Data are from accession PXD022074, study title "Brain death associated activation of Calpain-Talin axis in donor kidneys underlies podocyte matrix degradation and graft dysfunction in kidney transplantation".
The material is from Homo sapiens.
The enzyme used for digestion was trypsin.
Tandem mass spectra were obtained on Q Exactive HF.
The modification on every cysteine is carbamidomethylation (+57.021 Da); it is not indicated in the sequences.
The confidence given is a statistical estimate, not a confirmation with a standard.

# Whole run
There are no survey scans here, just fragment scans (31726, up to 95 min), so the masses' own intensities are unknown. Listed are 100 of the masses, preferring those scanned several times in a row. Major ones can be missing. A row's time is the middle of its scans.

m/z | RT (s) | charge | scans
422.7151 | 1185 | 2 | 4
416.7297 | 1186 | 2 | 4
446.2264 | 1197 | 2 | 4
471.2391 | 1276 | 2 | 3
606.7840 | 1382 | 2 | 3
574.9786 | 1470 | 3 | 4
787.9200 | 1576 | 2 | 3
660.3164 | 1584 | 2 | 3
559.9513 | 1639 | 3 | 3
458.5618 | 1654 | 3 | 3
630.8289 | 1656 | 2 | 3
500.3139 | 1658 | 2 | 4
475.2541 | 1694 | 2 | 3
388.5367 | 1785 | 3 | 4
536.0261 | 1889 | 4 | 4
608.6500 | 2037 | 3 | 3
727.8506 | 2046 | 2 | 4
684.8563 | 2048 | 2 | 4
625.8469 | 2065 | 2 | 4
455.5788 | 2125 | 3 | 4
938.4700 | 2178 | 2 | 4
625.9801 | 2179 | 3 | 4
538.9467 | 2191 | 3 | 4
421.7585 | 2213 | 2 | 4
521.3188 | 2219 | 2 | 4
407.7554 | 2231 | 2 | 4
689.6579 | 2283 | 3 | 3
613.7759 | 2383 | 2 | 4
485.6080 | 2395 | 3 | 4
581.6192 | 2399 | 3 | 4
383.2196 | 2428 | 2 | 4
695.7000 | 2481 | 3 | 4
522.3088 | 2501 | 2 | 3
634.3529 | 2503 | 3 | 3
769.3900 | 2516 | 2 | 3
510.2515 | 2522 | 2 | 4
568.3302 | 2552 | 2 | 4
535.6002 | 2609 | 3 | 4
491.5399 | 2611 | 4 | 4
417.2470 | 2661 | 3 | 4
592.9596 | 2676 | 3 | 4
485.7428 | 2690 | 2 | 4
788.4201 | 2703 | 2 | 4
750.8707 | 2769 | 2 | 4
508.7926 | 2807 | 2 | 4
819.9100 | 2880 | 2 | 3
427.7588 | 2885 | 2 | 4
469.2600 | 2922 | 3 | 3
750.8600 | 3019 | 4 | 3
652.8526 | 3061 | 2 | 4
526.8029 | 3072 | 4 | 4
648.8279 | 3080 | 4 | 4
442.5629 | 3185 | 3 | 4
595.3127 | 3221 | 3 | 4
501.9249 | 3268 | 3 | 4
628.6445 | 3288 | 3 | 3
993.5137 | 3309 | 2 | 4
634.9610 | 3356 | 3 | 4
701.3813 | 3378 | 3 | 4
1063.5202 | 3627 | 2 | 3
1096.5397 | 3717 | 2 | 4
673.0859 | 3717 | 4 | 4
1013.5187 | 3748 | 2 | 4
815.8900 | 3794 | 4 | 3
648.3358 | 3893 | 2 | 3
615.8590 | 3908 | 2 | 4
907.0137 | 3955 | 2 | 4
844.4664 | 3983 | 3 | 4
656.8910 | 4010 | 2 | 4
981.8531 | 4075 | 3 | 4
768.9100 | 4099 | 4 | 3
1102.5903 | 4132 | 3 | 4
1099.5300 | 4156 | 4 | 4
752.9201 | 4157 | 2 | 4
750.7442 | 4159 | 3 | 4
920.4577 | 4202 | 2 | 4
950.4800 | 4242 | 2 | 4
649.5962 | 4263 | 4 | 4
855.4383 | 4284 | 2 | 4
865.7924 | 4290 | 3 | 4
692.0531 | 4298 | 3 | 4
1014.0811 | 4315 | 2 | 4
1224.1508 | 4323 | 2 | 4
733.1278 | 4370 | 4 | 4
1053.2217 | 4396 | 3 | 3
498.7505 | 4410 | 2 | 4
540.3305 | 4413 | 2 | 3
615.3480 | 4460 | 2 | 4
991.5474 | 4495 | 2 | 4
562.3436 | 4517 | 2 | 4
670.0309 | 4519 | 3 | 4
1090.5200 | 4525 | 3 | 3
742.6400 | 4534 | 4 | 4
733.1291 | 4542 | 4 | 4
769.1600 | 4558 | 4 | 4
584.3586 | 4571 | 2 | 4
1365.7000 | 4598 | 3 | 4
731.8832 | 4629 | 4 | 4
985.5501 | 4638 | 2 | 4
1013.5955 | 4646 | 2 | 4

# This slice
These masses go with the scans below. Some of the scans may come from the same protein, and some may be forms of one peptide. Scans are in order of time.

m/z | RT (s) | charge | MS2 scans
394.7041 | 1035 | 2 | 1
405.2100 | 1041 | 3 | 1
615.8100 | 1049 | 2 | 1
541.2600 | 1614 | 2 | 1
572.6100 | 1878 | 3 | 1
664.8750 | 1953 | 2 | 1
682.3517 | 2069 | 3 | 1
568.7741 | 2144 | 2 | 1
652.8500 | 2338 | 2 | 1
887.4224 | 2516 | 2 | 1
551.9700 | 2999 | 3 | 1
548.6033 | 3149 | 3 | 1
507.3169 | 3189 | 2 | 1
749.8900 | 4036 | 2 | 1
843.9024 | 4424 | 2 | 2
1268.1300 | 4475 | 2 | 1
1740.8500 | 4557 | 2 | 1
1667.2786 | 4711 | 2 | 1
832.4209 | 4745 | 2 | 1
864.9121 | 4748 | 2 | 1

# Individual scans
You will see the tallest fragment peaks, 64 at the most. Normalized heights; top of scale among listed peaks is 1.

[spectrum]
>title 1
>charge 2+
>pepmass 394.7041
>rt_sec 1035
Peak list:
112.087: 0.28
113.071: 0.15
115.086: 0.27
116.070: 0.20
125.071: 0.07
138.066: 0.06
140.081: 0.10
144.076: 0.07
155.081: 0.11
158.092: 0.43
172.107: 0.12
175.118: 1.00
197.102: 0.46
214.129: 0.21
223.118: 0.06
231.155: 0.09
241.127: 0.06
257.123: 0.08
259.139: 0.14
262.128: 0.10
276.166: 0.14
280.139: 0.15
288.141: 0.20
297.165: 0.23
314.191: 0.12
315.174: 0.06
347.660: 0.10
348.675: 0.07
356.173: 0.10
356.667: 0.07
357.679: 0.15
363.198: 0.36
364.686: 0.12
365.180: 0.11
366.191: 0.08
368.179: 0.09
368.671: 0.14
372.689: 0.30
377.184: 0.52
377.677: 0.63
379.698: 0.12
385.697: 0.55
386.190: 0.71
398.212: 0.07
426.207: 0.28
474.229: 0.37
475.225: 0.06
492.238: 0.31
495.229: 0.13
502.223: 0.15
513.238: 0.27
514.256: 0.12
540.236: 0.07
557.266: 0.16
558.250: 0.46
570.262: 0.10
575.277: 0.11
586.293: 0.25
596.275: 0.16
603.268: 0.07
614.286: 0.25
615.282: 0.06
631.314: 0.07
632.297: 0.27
Annotation: 175.118 = y1 +R | 474.229 = y4 +PSD | 315.174 = b3 +TRG | 614.286 = b6 +PSD | 158.092 = y1-NH3 | 513.238 = y5-H2O | 257.123 = y5-H2O(2+) | 241.127 = b2-NH3 | 297.165 = b3-H2O | 596.275 = b6-H2O | 586.293 = a6 | 385.697 = p-H2O(2+) | 386.190 = p-NH3(2+) | 398.212 = int(RGPS) | 112.087 = R-NH3 immonium
Potential peptides:
1) TRGPSDR, probability 65%
Protein: Telomerase reverse transcriptase (TERT, O14746), if the peptide is right

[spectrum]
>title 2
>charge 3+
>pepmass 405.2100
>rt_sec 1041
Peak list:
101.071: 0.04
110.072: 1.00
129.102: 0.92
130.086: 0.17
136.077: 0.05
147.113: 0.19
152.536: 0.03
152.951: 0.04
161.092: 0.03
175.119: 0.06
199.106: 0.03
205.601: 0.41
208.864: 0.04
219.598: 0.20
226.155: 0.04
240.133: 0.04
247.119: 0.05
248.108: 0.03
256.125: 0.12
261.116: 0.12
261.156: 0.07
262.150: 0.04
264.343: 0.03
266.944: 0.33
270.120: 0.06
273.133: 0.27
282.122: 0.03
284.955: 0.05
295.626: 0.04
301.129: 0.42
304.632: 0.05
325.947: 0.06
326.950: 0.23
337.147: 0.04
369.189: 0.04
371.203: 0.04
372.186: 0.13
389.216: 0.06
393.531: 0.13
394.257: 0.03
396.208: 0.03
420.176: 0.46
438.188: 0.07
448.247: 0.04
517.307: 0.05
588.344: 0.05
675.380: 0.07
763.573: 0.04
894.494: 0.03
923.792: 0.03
Annotation: 147.113 = y1 +K | 261.156 = y2 +N | 389.216 = y3 +Q | 517.307 = y4 +K | 588.344 = y5 +A | 675.380 = y6 +S | 301.129 = b2 +HY | 438.188 = b3 +H | 219.598 = b3(2+) | 270.120 = b4(2+) +T | 129.102 = y1-H2O | 130.086 = y1-NH3 | 371.203 = y3-H2O | 372.186 = y3-NH3 | 420.176 = b3-H2O | 261.116 = b4-H2O(2+) | 304.632 = b5-H2O(2+) | 273.133 = a2 | 101.071 = Q immonium | 110.072 = H immonium | 136.077 = Y immonium
Potential peptides:
1) HYHTSAKQNK, probability 90%
Protein: Ras-related protein Rab-21 (RAB21, Q9UL25)

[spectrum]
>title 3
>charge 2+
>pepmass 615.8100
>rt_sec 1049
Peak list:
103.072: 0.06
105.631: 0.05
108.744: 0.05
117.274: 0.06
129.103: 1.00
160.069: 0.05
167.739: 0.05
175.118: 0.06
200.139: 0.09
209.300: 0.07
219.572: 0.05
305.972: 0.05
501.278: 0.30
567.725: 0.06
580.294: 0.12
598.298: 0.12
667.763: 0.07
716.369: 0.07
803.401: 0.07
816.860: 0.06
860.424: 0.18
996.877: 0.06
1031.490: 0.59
Annotation: 175.118 = y1 +R | 501.278 = y5 | 716.369 = y7 +SQ | 803.401 = y8 +S | 860.424 = y9 +G | 1031.490 = y11 +GN | 580.294 = y12(2+) +K | 200.139 = b2 +AK
Potential peptides:
1) AKGNGSSQPGTAR, probability 90%
Protein: Ras-related protein Rab-21 (RAB21, Q9UL25)

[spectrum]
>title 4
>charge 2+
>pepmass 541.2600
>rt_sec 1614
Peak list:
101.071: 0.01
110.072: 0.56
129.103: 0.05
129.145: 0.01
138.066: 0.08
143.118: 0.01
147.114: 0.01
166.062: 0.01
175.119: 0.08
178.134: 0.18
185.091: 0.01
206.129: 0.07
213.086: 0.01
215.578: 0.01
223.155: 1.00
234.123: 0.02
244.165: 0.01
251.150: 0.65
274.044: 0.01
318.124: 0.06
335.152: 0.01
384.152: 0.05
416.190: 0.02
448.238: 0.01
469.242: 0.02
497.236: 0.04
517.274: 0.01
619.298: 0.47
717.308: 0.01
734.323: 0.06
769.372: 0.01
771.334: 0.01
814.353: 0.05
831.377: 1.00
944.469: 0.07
Annotation: 175.119 = y1 +R | 335.152 = y2 +C | 448.238 = y3 +I | 619.298 = y5 +GN | 734.323 = y6 +D | 831.377 = y7 +P | 416.190 = y7(2+) | 944.469 = y8 +L | 251.150 = b2 +HL | 318.124 = y2-NH3 | 717.308 = y6-NH3 | 814.353 = y7-NH3 | 223.155 = a2 | 185.091 = int(PD-CO) | 213.086 = int(PD) | 384.152 = int(PDGN) | 497.236 = int(PDGNI) | 110.072 = H immonium
Potential peptides:
1) HLPDGNICR, probability 90%
Protein: Serine hydrolase BPHL (BPHL, Q86WA6)

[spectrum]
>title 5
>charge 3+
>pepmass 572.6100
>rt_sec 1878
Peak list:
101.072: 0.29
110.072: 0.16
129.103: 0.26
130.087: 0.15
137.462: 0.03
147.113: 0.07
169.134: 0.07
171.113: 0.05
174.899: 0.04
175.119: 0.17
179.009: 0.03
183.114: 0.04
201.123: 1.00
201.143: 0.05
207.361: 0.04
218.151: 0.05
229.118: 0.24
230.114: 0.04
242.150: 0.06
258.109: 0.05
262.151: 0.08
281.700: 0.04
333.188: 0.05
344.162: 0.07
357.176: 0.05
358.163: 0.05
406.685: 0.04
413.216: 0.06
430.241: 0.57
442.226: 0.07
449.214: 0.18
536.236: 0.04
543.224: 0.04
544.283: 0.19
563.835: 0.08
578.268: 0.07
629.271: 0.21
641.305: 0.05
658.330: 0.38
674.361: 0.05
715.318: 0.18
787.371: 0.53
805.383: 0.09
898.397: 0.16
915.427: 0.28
Annotation: 147.113 = y1 +K | 218.151 = y2 +A | 805.383 = y7 | 578.268 = b4 | 715.318 = b5 +H | 358.163 = b5(2+) | 406.685 = b6(2+) +P | 536.236 = b8(2+) +VC | 629.271 = b10(2+) +AD | 129.103 = y1-H2O | 130.087 = y1-NH3 | 201.123 = y2-NH3 | 787.371 = y7-H2O | 229.118 = int(DL) | 242.150 = int(LQ) | 357.176 = int(DLQ) | 543.224 = int(PVCAD) | 101.072 = Q immonium | 110.072 = H immonium
Potential peptides:
1) [+42.0106]-RYESHPVCADLQAK, probability 55%
Protein: MICOS complex subunit MIC19 (CHCHD3, Q9NX63), if the peptide is right

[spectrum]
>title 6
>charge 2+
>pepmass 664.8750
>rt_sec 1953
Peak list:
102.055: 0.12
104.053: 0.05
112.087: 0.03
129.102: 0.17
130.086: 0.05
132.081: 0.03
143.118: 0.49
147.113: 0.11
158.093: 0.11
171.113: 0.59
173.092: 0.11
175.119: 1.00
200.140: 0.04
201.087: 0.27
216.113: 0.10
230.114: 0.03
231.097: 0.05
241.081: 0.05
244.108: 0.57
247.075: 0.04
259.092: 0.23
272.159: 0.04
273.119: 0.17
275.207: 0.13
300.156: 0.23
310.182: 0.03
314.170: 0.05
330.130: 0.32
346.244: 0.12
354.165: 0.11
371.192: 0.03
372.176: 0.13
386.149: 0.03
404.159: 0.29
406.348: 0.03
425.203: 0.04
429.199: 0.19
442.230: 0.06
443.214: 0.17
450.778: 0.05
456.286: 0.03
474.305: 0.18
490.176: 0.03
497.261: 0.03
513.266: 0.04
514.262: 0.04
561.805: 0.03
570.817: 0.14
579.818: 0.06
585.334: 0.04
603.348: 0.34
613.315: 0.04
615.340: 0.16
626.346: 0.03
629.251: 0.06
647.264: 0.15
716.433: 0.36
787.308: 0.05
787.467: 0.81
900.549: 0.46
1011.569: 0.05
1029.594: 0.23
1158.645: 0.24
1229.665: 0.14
Annotation: 147.113 = y1 +K | 275.207 = y2 +K | 346.244 = y3 +A | 474.305 = y4 +Q | 603.348 = y5 +E | 716.433 = y6 +L | 787.467 = y7 +A | 900.549 = y8 +L | 450.778 = y8(2+) | 1029.594 = y9 +E | 1158.645 = y10 +E | 579.818 = y10(2+) | 1229.665 = y11 +A | 615.340 = y11(2+) | 171.113 = b2 +VA | 300.156 = b3 +E | 429.199 = b4 +E | 613.315 = b6 +LA | 129.102 = y1-H2O | 130.086 = y1-NH3 | 585.334 = y5-H2O | 1011.569 = y9-H2O | 570.817 = y10-H2O(2+) | 143.118 = a2 | 272.159 = a3 | 173.092 = int(AE-CO) | 200.140 = int(AK) | 201.087 = int(AE) | 231.097 = int(EE-CO) | 241.081 = int(EE-H2O) | 259.092 = int(EE) | 314.170 = int(ELA) | 330.130 = int(AEE) | 354.165 = int(EEL-H2O) | 371.192 = int(LEQ) | 372.176 = int(EEL) | 442.230 = int(ALEQ) | 443.214 = int(AEEL) | 102.055 = E immonium
Potential peptides:
1) VAEELALEQAKK, probability 99%
Protein: MICOS complex subunit MIC19 (CHCHD3, Q9NX63)

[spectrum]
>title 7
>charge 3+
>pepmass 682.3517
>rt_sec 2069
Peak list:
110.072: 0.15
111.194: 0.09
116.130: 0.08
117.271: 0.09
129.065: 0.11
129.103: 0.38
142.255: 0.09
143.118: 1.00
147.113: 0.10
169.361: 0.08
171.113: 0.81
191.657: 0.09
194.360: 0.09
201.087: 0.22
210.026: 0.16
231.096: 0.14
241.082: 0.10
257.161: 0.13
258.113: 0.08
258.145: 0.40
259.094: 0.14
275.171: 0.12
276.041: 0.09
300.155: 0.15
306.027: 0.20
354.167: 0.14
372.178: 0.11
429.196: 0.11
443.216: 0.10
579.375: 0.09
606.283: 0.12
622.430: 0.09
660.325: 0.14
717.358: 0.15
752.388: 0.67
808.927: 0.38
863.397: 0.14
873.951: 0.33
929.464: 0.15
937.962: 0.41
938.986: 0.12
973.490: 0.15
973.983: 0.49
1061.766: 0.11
Relative to scan 6, this peptide measures about 716.30 Da heavier. Recurring here: that scan's b2, b3, b4 and y1. Shifted by that mass, divided by the ion's charge: scan 6's y8(2+) to 808.927 (y14(2+) here), y10(2+) to 937.962 (y16(2+) here), y11(2+) to 973.490 (y17(2+) here).
Annotation: 147.113 = y1 +K | 275.171 = y2 +Q | 660.325 = y11(2+) | 752.388 = y13(2+) +AL | 808.927 = y14(2+) +L | 937.962 = y16(2+) +EE | 973.490 = y17(2+) +A | 171.113 = b2 +VA | 300.155 = b3 +E | 429.196 = b4 +E | 129.103 = y1-H2O | 257.161 = y2-H2O | 258.145 = y2-NH3 | 929.464 = y16-NH3(2+) | 143.118 = a2 | 201.087 = int(AE) | 231.096 = int(EE-CO) | 241.082 = int(EE-H2O) | 259.094 = int(EE) | 354.167 = int(EEL-H2O) | 372.178 = int(EEL) | 443.216 = int(AEEL)
Potential peptides:
1) VAEELALEQAKKESEDQK, probability 99%
Protein: MICOS complex subunit MIC19 (CHCHD3, Q9NX63)

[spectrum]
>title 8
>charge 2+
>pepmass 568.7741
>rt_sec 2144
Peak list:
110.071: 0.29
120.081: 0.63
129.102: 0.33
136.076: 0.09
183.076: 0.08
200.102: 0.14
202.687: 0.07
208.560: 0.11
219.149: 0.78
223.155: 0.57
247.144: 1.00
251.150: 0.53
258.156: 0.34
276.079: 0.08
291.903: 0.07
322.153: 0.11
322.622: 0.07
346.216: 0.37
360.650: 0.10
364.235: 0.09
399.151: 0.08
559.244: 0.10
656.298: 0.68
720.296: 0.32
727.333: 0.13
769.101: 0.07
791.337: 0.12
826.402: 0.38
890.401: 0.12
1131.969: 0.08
Annotation: 322.153 = y2 +M[+15.9949]R | 720.296 = y6 | 360.650 = y6(2+) | 791.337 = y7 +A | 890.401 = y8 +V | 247.144 = b2 +FV | 346.216 = b3 +V | 258.156 = y2-CH4SO | 559.244 = y5-CH4SO | 656.298 = y6-CH4SO | 727.333 = y7-CH4SO | 826.402 = y8-CH4SO | 219.149 = a2 | 399.151 = int(PGED) | 120.081 = F immonium
Potential peptides:
1) FVVAPGEDM[+15.9949]R, probability 90%
Protein: Thiol S-methyltransferase TMT1B (TMT1B, Q6UX53)

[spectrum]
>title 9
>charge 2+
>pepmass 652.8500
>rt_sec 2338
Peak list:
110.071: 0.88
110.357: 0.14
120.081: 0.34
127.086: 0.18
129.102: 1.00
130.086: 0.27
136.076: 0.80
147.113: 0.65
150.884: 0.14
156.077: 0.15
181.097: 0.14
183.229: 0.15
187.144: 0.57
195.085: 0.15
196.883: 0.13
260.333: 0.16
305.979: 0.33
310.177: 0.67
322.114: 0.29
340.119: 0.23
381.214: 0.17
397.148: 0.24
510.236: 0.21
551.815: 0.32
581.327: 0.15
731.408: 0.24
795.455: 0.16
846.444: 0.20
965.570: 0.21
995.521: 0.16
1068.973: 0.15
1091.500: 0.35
Annotation: 147.113 = y1 +K | 310.177 = y2 +Y | 381.214 = y3 +A | 581.327 = y5 +TV | 795.455 = y7 +LT | 965.570 = y9 +GL | 551.815 = y10(2+) +H | 340.119 = b3 +SDH | 397.148 = b4 +G | 510.236 = b5 +L | 995.521 = b10 | 129.102 = y1-H2O | 130.086 = y1-NH3 | 322.114 = b3-H2O | 110.071 = H immonium | 136.076 = Y immonium
Potential peptides:
1) SDHGLLTTVAYK, probability 99%
Protein: Glycerol kinase (GK, P32189) (or a close relative)

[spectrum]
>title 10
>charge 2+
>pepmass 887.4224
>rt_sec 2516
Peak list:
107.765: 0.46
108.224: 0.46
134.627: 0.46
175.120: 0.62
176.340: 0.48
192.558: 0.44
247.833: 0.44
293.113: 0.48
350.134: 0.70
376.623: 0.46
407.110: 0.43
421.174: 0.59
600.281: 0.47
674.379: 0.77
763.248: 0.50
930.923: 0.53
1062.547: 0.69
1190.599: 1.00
Annotation: 175.120 = y1 +R | 674.379 = y5 | 1062.547 = y9 | 1190.599 = y11 +GA | 293.113 = b2 +[+42.0106]-YS | 350.134 = b3 +G | 421.174 = b4 +A
Potential peptides:
1) [+42.0106]-YSGAYGASVSDEELKR, probability 40%
Protein: MICOS complex subunit MIC19 (CHCHD3, Q9NX63), if the peptide is right

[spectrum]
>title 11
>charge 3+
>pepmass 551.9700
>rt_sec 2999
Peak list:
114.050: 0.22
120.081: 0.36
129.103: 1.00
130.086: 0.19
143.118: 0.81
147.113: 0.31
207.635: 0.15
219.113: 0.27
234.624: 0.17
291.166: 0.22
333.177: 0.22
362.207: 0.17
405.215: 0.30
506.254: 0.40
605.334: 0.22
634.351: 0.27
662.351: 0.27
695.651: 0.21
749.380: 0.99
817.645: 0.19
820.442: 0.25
Annotation: 147.113 = y1 +K | 291.166 = y3 +SG | 405.215 = y4 +N | 506.254 = y5 +T | 605.334 = y6 +V | 662.351 = y7 +G | 749.380 = y8 +S | 129.103 = y1-H2O | 130.086 = y1-NH3 | 362.207 = int(TFI) | 120.081 = F immonium
Potential peptides:
1) MKTFIIGISGVTNSGK at M+1, probability 90%
Protein: Nicotinamide riboside kinase 1 (NMRK1, Q9NWW6)

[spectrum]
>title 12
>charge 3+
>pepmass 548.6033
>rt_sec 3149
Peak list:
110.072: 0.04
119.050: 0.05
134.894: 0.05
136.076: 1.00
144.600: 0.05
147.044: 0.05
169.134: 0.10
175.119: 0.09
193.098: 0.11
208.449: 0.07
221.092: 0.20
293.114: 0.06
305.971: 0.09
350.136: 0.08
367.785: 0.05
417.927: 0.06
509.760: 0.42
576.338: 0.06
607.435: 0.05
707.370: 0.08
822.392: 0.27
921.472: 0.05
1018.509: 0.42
Annotation: 175.119 = y1 +R | 576.338 = y4 +LCK | 707.370 = y5 +M | 921.472 = y7 +VD | 1018.509 = y8 +P | 509.760 = y8(2+) | 221.092 = b2 +YG | 822.392 = b7 | 193.098 = a2 | 293.114 = int(YE) | 350.136 = int(GYE) | 136.076 = Y immonium
Potential peptides:
1) YGYEIPVDMLCKR, probability 99%
Protein: Proteasome subunit alpha type-6 (PSMA6, P60900)

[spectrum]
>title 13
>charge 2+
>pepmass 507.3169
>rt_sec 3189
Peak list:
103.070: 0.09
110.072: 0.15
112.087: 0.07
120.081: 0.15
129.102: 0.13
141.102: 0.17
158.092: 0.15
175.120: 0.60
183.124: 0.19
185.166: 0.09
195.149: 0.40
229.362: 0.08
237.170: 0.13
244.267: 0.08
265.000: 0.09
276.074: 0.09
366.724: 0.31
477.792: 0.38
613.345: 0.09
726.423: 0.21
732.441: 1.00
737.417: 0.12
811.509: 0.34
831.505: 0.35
Annotation: 175.120 = y1 +R | 732.441 = y6 | 366.724 = y6(2+) | 831.505 = y7 +V | 183.124 = b1 +[+26.0157]-R | 613.345 = b5 | 726.423 = b6 +L | 158.092 = y1-NH3 | 112.087 = R-NH3 immonium | 120.081 = F immonium
Potential peptides:
1) [+26.0157]-RVPFSLLR, probability 90%
Protein: Heat shock protein beta-1 (HSPB1, P04792)

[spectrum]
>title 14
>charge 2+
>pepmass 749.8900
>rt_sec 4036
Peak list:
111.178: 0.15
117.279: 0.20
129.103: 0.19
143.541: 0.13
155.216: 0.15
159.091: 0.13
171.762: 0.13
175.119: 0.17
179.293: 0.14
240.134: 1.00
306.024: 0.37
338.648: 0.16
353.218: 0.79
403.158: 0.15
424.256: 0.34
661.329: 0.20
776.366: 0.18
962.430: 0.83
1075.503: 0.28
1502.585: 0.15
Annotation: 175.119 = y1 +R | 661.329 = y6 | 776.366 = y7 +D | 962.430 = y8 +W | 1075.503 = y9 +I | 240.134 = b2 +[+26.0157]-VN | 353.218 = b3 +L | 424.256 = b4 +A | 403.158 = int(WDT) | 159.091 = W immonium
Potential peptides:
1) [+26.0157]-VNLAIWDTAGQER, probability 85%
Protein: Ras-related protein Rab-21 (RAB21, Q9UL25)

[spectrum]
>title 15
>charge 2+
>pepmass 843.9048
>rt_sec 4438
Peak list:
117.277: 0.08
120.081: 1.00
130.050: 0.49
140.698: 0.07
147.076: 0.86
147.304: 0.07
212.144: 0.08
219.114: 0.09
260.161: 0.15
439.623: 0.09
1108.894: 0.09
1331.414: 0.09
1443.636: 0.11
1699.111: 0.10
Annotation: 147.076 = y1 +Q | 260.161 = y2 +L | 219.114 = b2 +FA | 130.050 = y1-NH3 | 120.081 = F immonium
Potential peptides:
1) FADEFNKLAEDFLQ, probability 60%
Protein: Serine hydrolase BPHL (BPHL, Q86WA6), if the peptide is right

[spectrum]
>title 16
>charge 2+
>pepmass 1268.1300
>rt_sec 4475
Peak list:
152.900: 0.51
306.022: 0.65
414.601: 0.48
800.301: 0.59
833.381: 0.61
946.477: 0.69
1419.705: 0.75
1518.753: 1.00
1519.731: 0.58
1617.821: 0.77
Annotation: 833.381 = y7 | 1518.753 = y13 | 1617.821 = y14 +V
Potential peptides:
1) QLADGSMDVVVCTLVLCSVQSPR at M+1, probability 60%
Protein: Thiol S-methyltransferase TMT1B (TMT1B, Q6UX53), if the peptide is right

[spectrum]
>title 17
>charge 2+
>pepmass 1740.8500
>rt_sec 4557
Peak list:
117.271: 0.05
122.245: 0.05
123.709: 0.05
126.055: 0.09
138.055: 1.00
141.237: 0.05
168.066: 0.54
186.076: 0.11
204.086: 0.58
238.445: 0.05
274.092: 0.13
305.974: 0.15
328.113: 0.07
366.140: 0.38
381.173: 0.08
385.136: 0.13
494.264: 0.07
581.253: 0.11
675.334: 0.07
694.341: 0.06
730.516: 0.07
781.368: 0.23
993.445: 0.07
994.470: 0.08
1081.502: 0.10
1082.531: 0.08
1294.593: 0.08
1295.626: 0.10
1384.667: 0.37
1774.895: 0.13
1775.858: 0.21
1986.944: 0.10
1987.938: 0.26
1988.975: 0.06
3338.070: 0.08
Annotation: 675.334 = y5 | 1081.502 = y9 | 1775.858 = y16 | 1987.938 = y18 +PD | 994.470 = y18(2+) | 1384.667 = y26(2+) | 581.253 = b6-H2O | 694.341 = b7-H2O | 328.113 = int(PDD) | 381.173 = int(PGPE)
Potential peptides:
1) LGPDDTLPGPELSAEPDGPLNVN[+0.9840]VFTSAEELER at M+1, probability 50%
2) LGPDDTLPGPELSAEPDGPLN[+0.9840]VNVFTSAEELER at M+1, probability 10%
Protein: Protein eva-1 homolog B (EVA1B, Q9NVM1), if the peptide is right

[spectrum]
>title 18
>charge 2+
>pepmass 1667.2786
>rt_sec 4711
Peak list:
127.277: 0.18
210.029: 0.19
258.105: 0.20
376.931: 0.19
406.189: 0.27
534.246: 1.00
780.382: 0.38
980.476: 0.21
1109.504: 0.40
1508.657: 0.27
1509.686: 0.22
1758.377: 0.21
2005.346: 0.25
Annotation: 406.189 = y3 +CAR | 534.246 = y4 +Q | 780.382 = y6 +FV | 980.476 = y8 +EA | 1109.504 = y9 +E | 1508.657 = y13
Potential peptides:
1) FAQENELMFLETSALTGENVEEAFVQCAR, probability 60%
Protein: Ras-related protein Rab-4A (RAB4A, P20338), if the peptide is right

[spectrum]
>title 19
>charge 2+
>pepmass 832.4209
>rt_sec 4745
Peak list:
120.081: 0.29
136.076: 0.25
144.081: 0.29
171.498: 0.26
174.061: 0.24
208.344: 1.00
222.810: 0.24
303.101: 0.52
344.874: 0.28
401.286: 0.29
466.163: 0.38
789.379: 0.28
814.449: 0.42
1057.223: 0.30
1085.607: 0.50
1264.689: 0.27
Annotation: 401.286 = y3 +LLR | 814.449 = y7 | 1085.607 = y10 +SAL | 174.061 = b1 +[+42.0106]-M | 303.101 = b2 +E | 466.163 = b3 +Y | 136.076 = Y immonium
Potential peptides:
1) [+42.0106]-MEYLSALNPSDLLR, probability 90%
Protein: Lipid transferase CIDEB (CIDEB, Q9UHD4)

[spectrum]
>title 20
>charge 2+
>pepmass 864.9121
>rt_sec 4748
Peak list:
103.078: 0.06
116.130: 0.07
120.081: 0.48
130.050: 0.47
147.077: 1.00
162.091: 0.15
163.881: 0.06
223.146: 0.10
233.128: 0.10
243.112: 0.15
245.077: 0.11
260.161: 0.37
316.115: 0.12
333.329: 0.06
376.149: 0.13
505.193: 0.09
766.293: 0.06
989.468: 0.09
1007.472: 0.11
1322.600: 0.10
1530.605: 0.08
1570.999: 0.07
Annotation: 147.077 = y1 +Q | 260.161 = y2 +L | 376.149 = b3 +[+42.0106]-FAD | 505.193 = b4 +E | 766.293 = b6 +FN | 1007.472 = b8 +KL | 1322.600 = b11 +AED | 130.050 = y1-NH3 | 243.112 = b2-H2O | 989.468 = b8-H2O | 162.091 = a1 | 233.128 = a2 | 245.077 = int(DE) | 316.115 = int(ADE) | 120.081 = F immonium
Potential peptides:
1) [+42.0106]-FADEFNKLAEDFLQ, probability 85%
Protein: Serine hydrolase BPHL (BPHL, Q86WA6)

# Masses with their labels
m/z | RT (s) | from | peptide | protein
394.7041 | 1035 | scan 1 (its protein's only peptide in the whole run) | TRGPSDR (uncertain) | TERT, if the peptide is right (rests on one peptide)
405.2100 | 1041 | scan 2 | HYHTSAKQNK | RAB21
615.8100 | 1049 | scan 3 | AKGNGSSQPGTAR | RAB21
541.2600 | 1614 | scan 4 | HLPDGNICR | BPHL
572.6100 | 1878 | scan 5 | [+42.0106]-RYESHPVCADLQAK (uncertain) | CHCHD3, if the peptide is right
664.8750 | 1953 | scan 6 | VAEELALEQAKK | CHCHD3
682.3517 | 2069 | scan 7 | VAEELALEQAKKESEDQK | CHCHD3
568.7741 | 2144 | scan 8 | FVVAPGEDM[+15.9949]R | TMT1B
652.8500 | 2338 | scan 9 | SDHGLLTTVAYK | GK (or a close relative)
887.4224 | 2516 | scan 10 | [+42.0106]-YSGAYGASVSDEELKR (only a guess) | CHCHD3, if the peptide is right
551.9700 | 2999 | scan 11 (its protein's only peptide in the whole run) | MKTFIIGISGVTNSGK at M+1 | NMRK1 (rests on one peptide)
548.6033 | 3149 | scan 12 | YGYEIPVDMLCKR | PSMA6
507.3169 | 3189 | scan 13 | [+26.0157]-RVPFSLLR | HSPB1
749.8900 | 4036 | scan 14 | [+26.0157]-VNLAIWDTAGQER | RAB21
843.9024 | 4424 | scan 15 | FADEFNKLAEDFLQ (uncertain) | BPHL, if the peptide is right
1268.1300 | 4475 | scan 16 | QLADGSMDVVVCTLVLCSVQSPR at M+1 (uncertain) | TMT1B, if the peptide is right
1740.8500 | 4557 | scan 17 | LGPDDTLPGPELSAEPDGPLNVN[+0.9840]VFTSAEELER at M+1 (uncertain) | EVA1B, if the peptide is right
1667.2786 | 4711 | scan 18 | FAQENELMFLETSALTGENVEEAFVQCAR (uncertain) | RAB4A, if the peptide is right
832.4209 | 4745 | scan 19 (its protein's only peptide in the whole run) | [+42.0106]-MEYLSALNPSDLLR | CIDEB (rests on one peptide)
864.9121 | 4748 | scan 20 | [+42.0106]-FADEFNKLAEDFLQ | BPHL

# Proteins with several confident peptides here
- Scans 2, 3 and 14: 3 peptides of Ras-related protein Rab-21 (RAB21, Q9UL25). These scans cover residues 68-80, 158-167 and 190-202 of its 225 residues.
- Scans 4 and 20: 2 peptides of Serine hydrolase BPHL (BPHL, Q86WA6). These scans cover residues 218-226 and 278-291 of its 291 residues. Scan 15 may belong here too.
- Scans 6 and 7: 2 peptides of MICOS complex subunit MIC19 (CHCHD3, Q9NX63). These scans cover residues 66-83 of its 227 residues. Scans 5 and 10 may belong here too.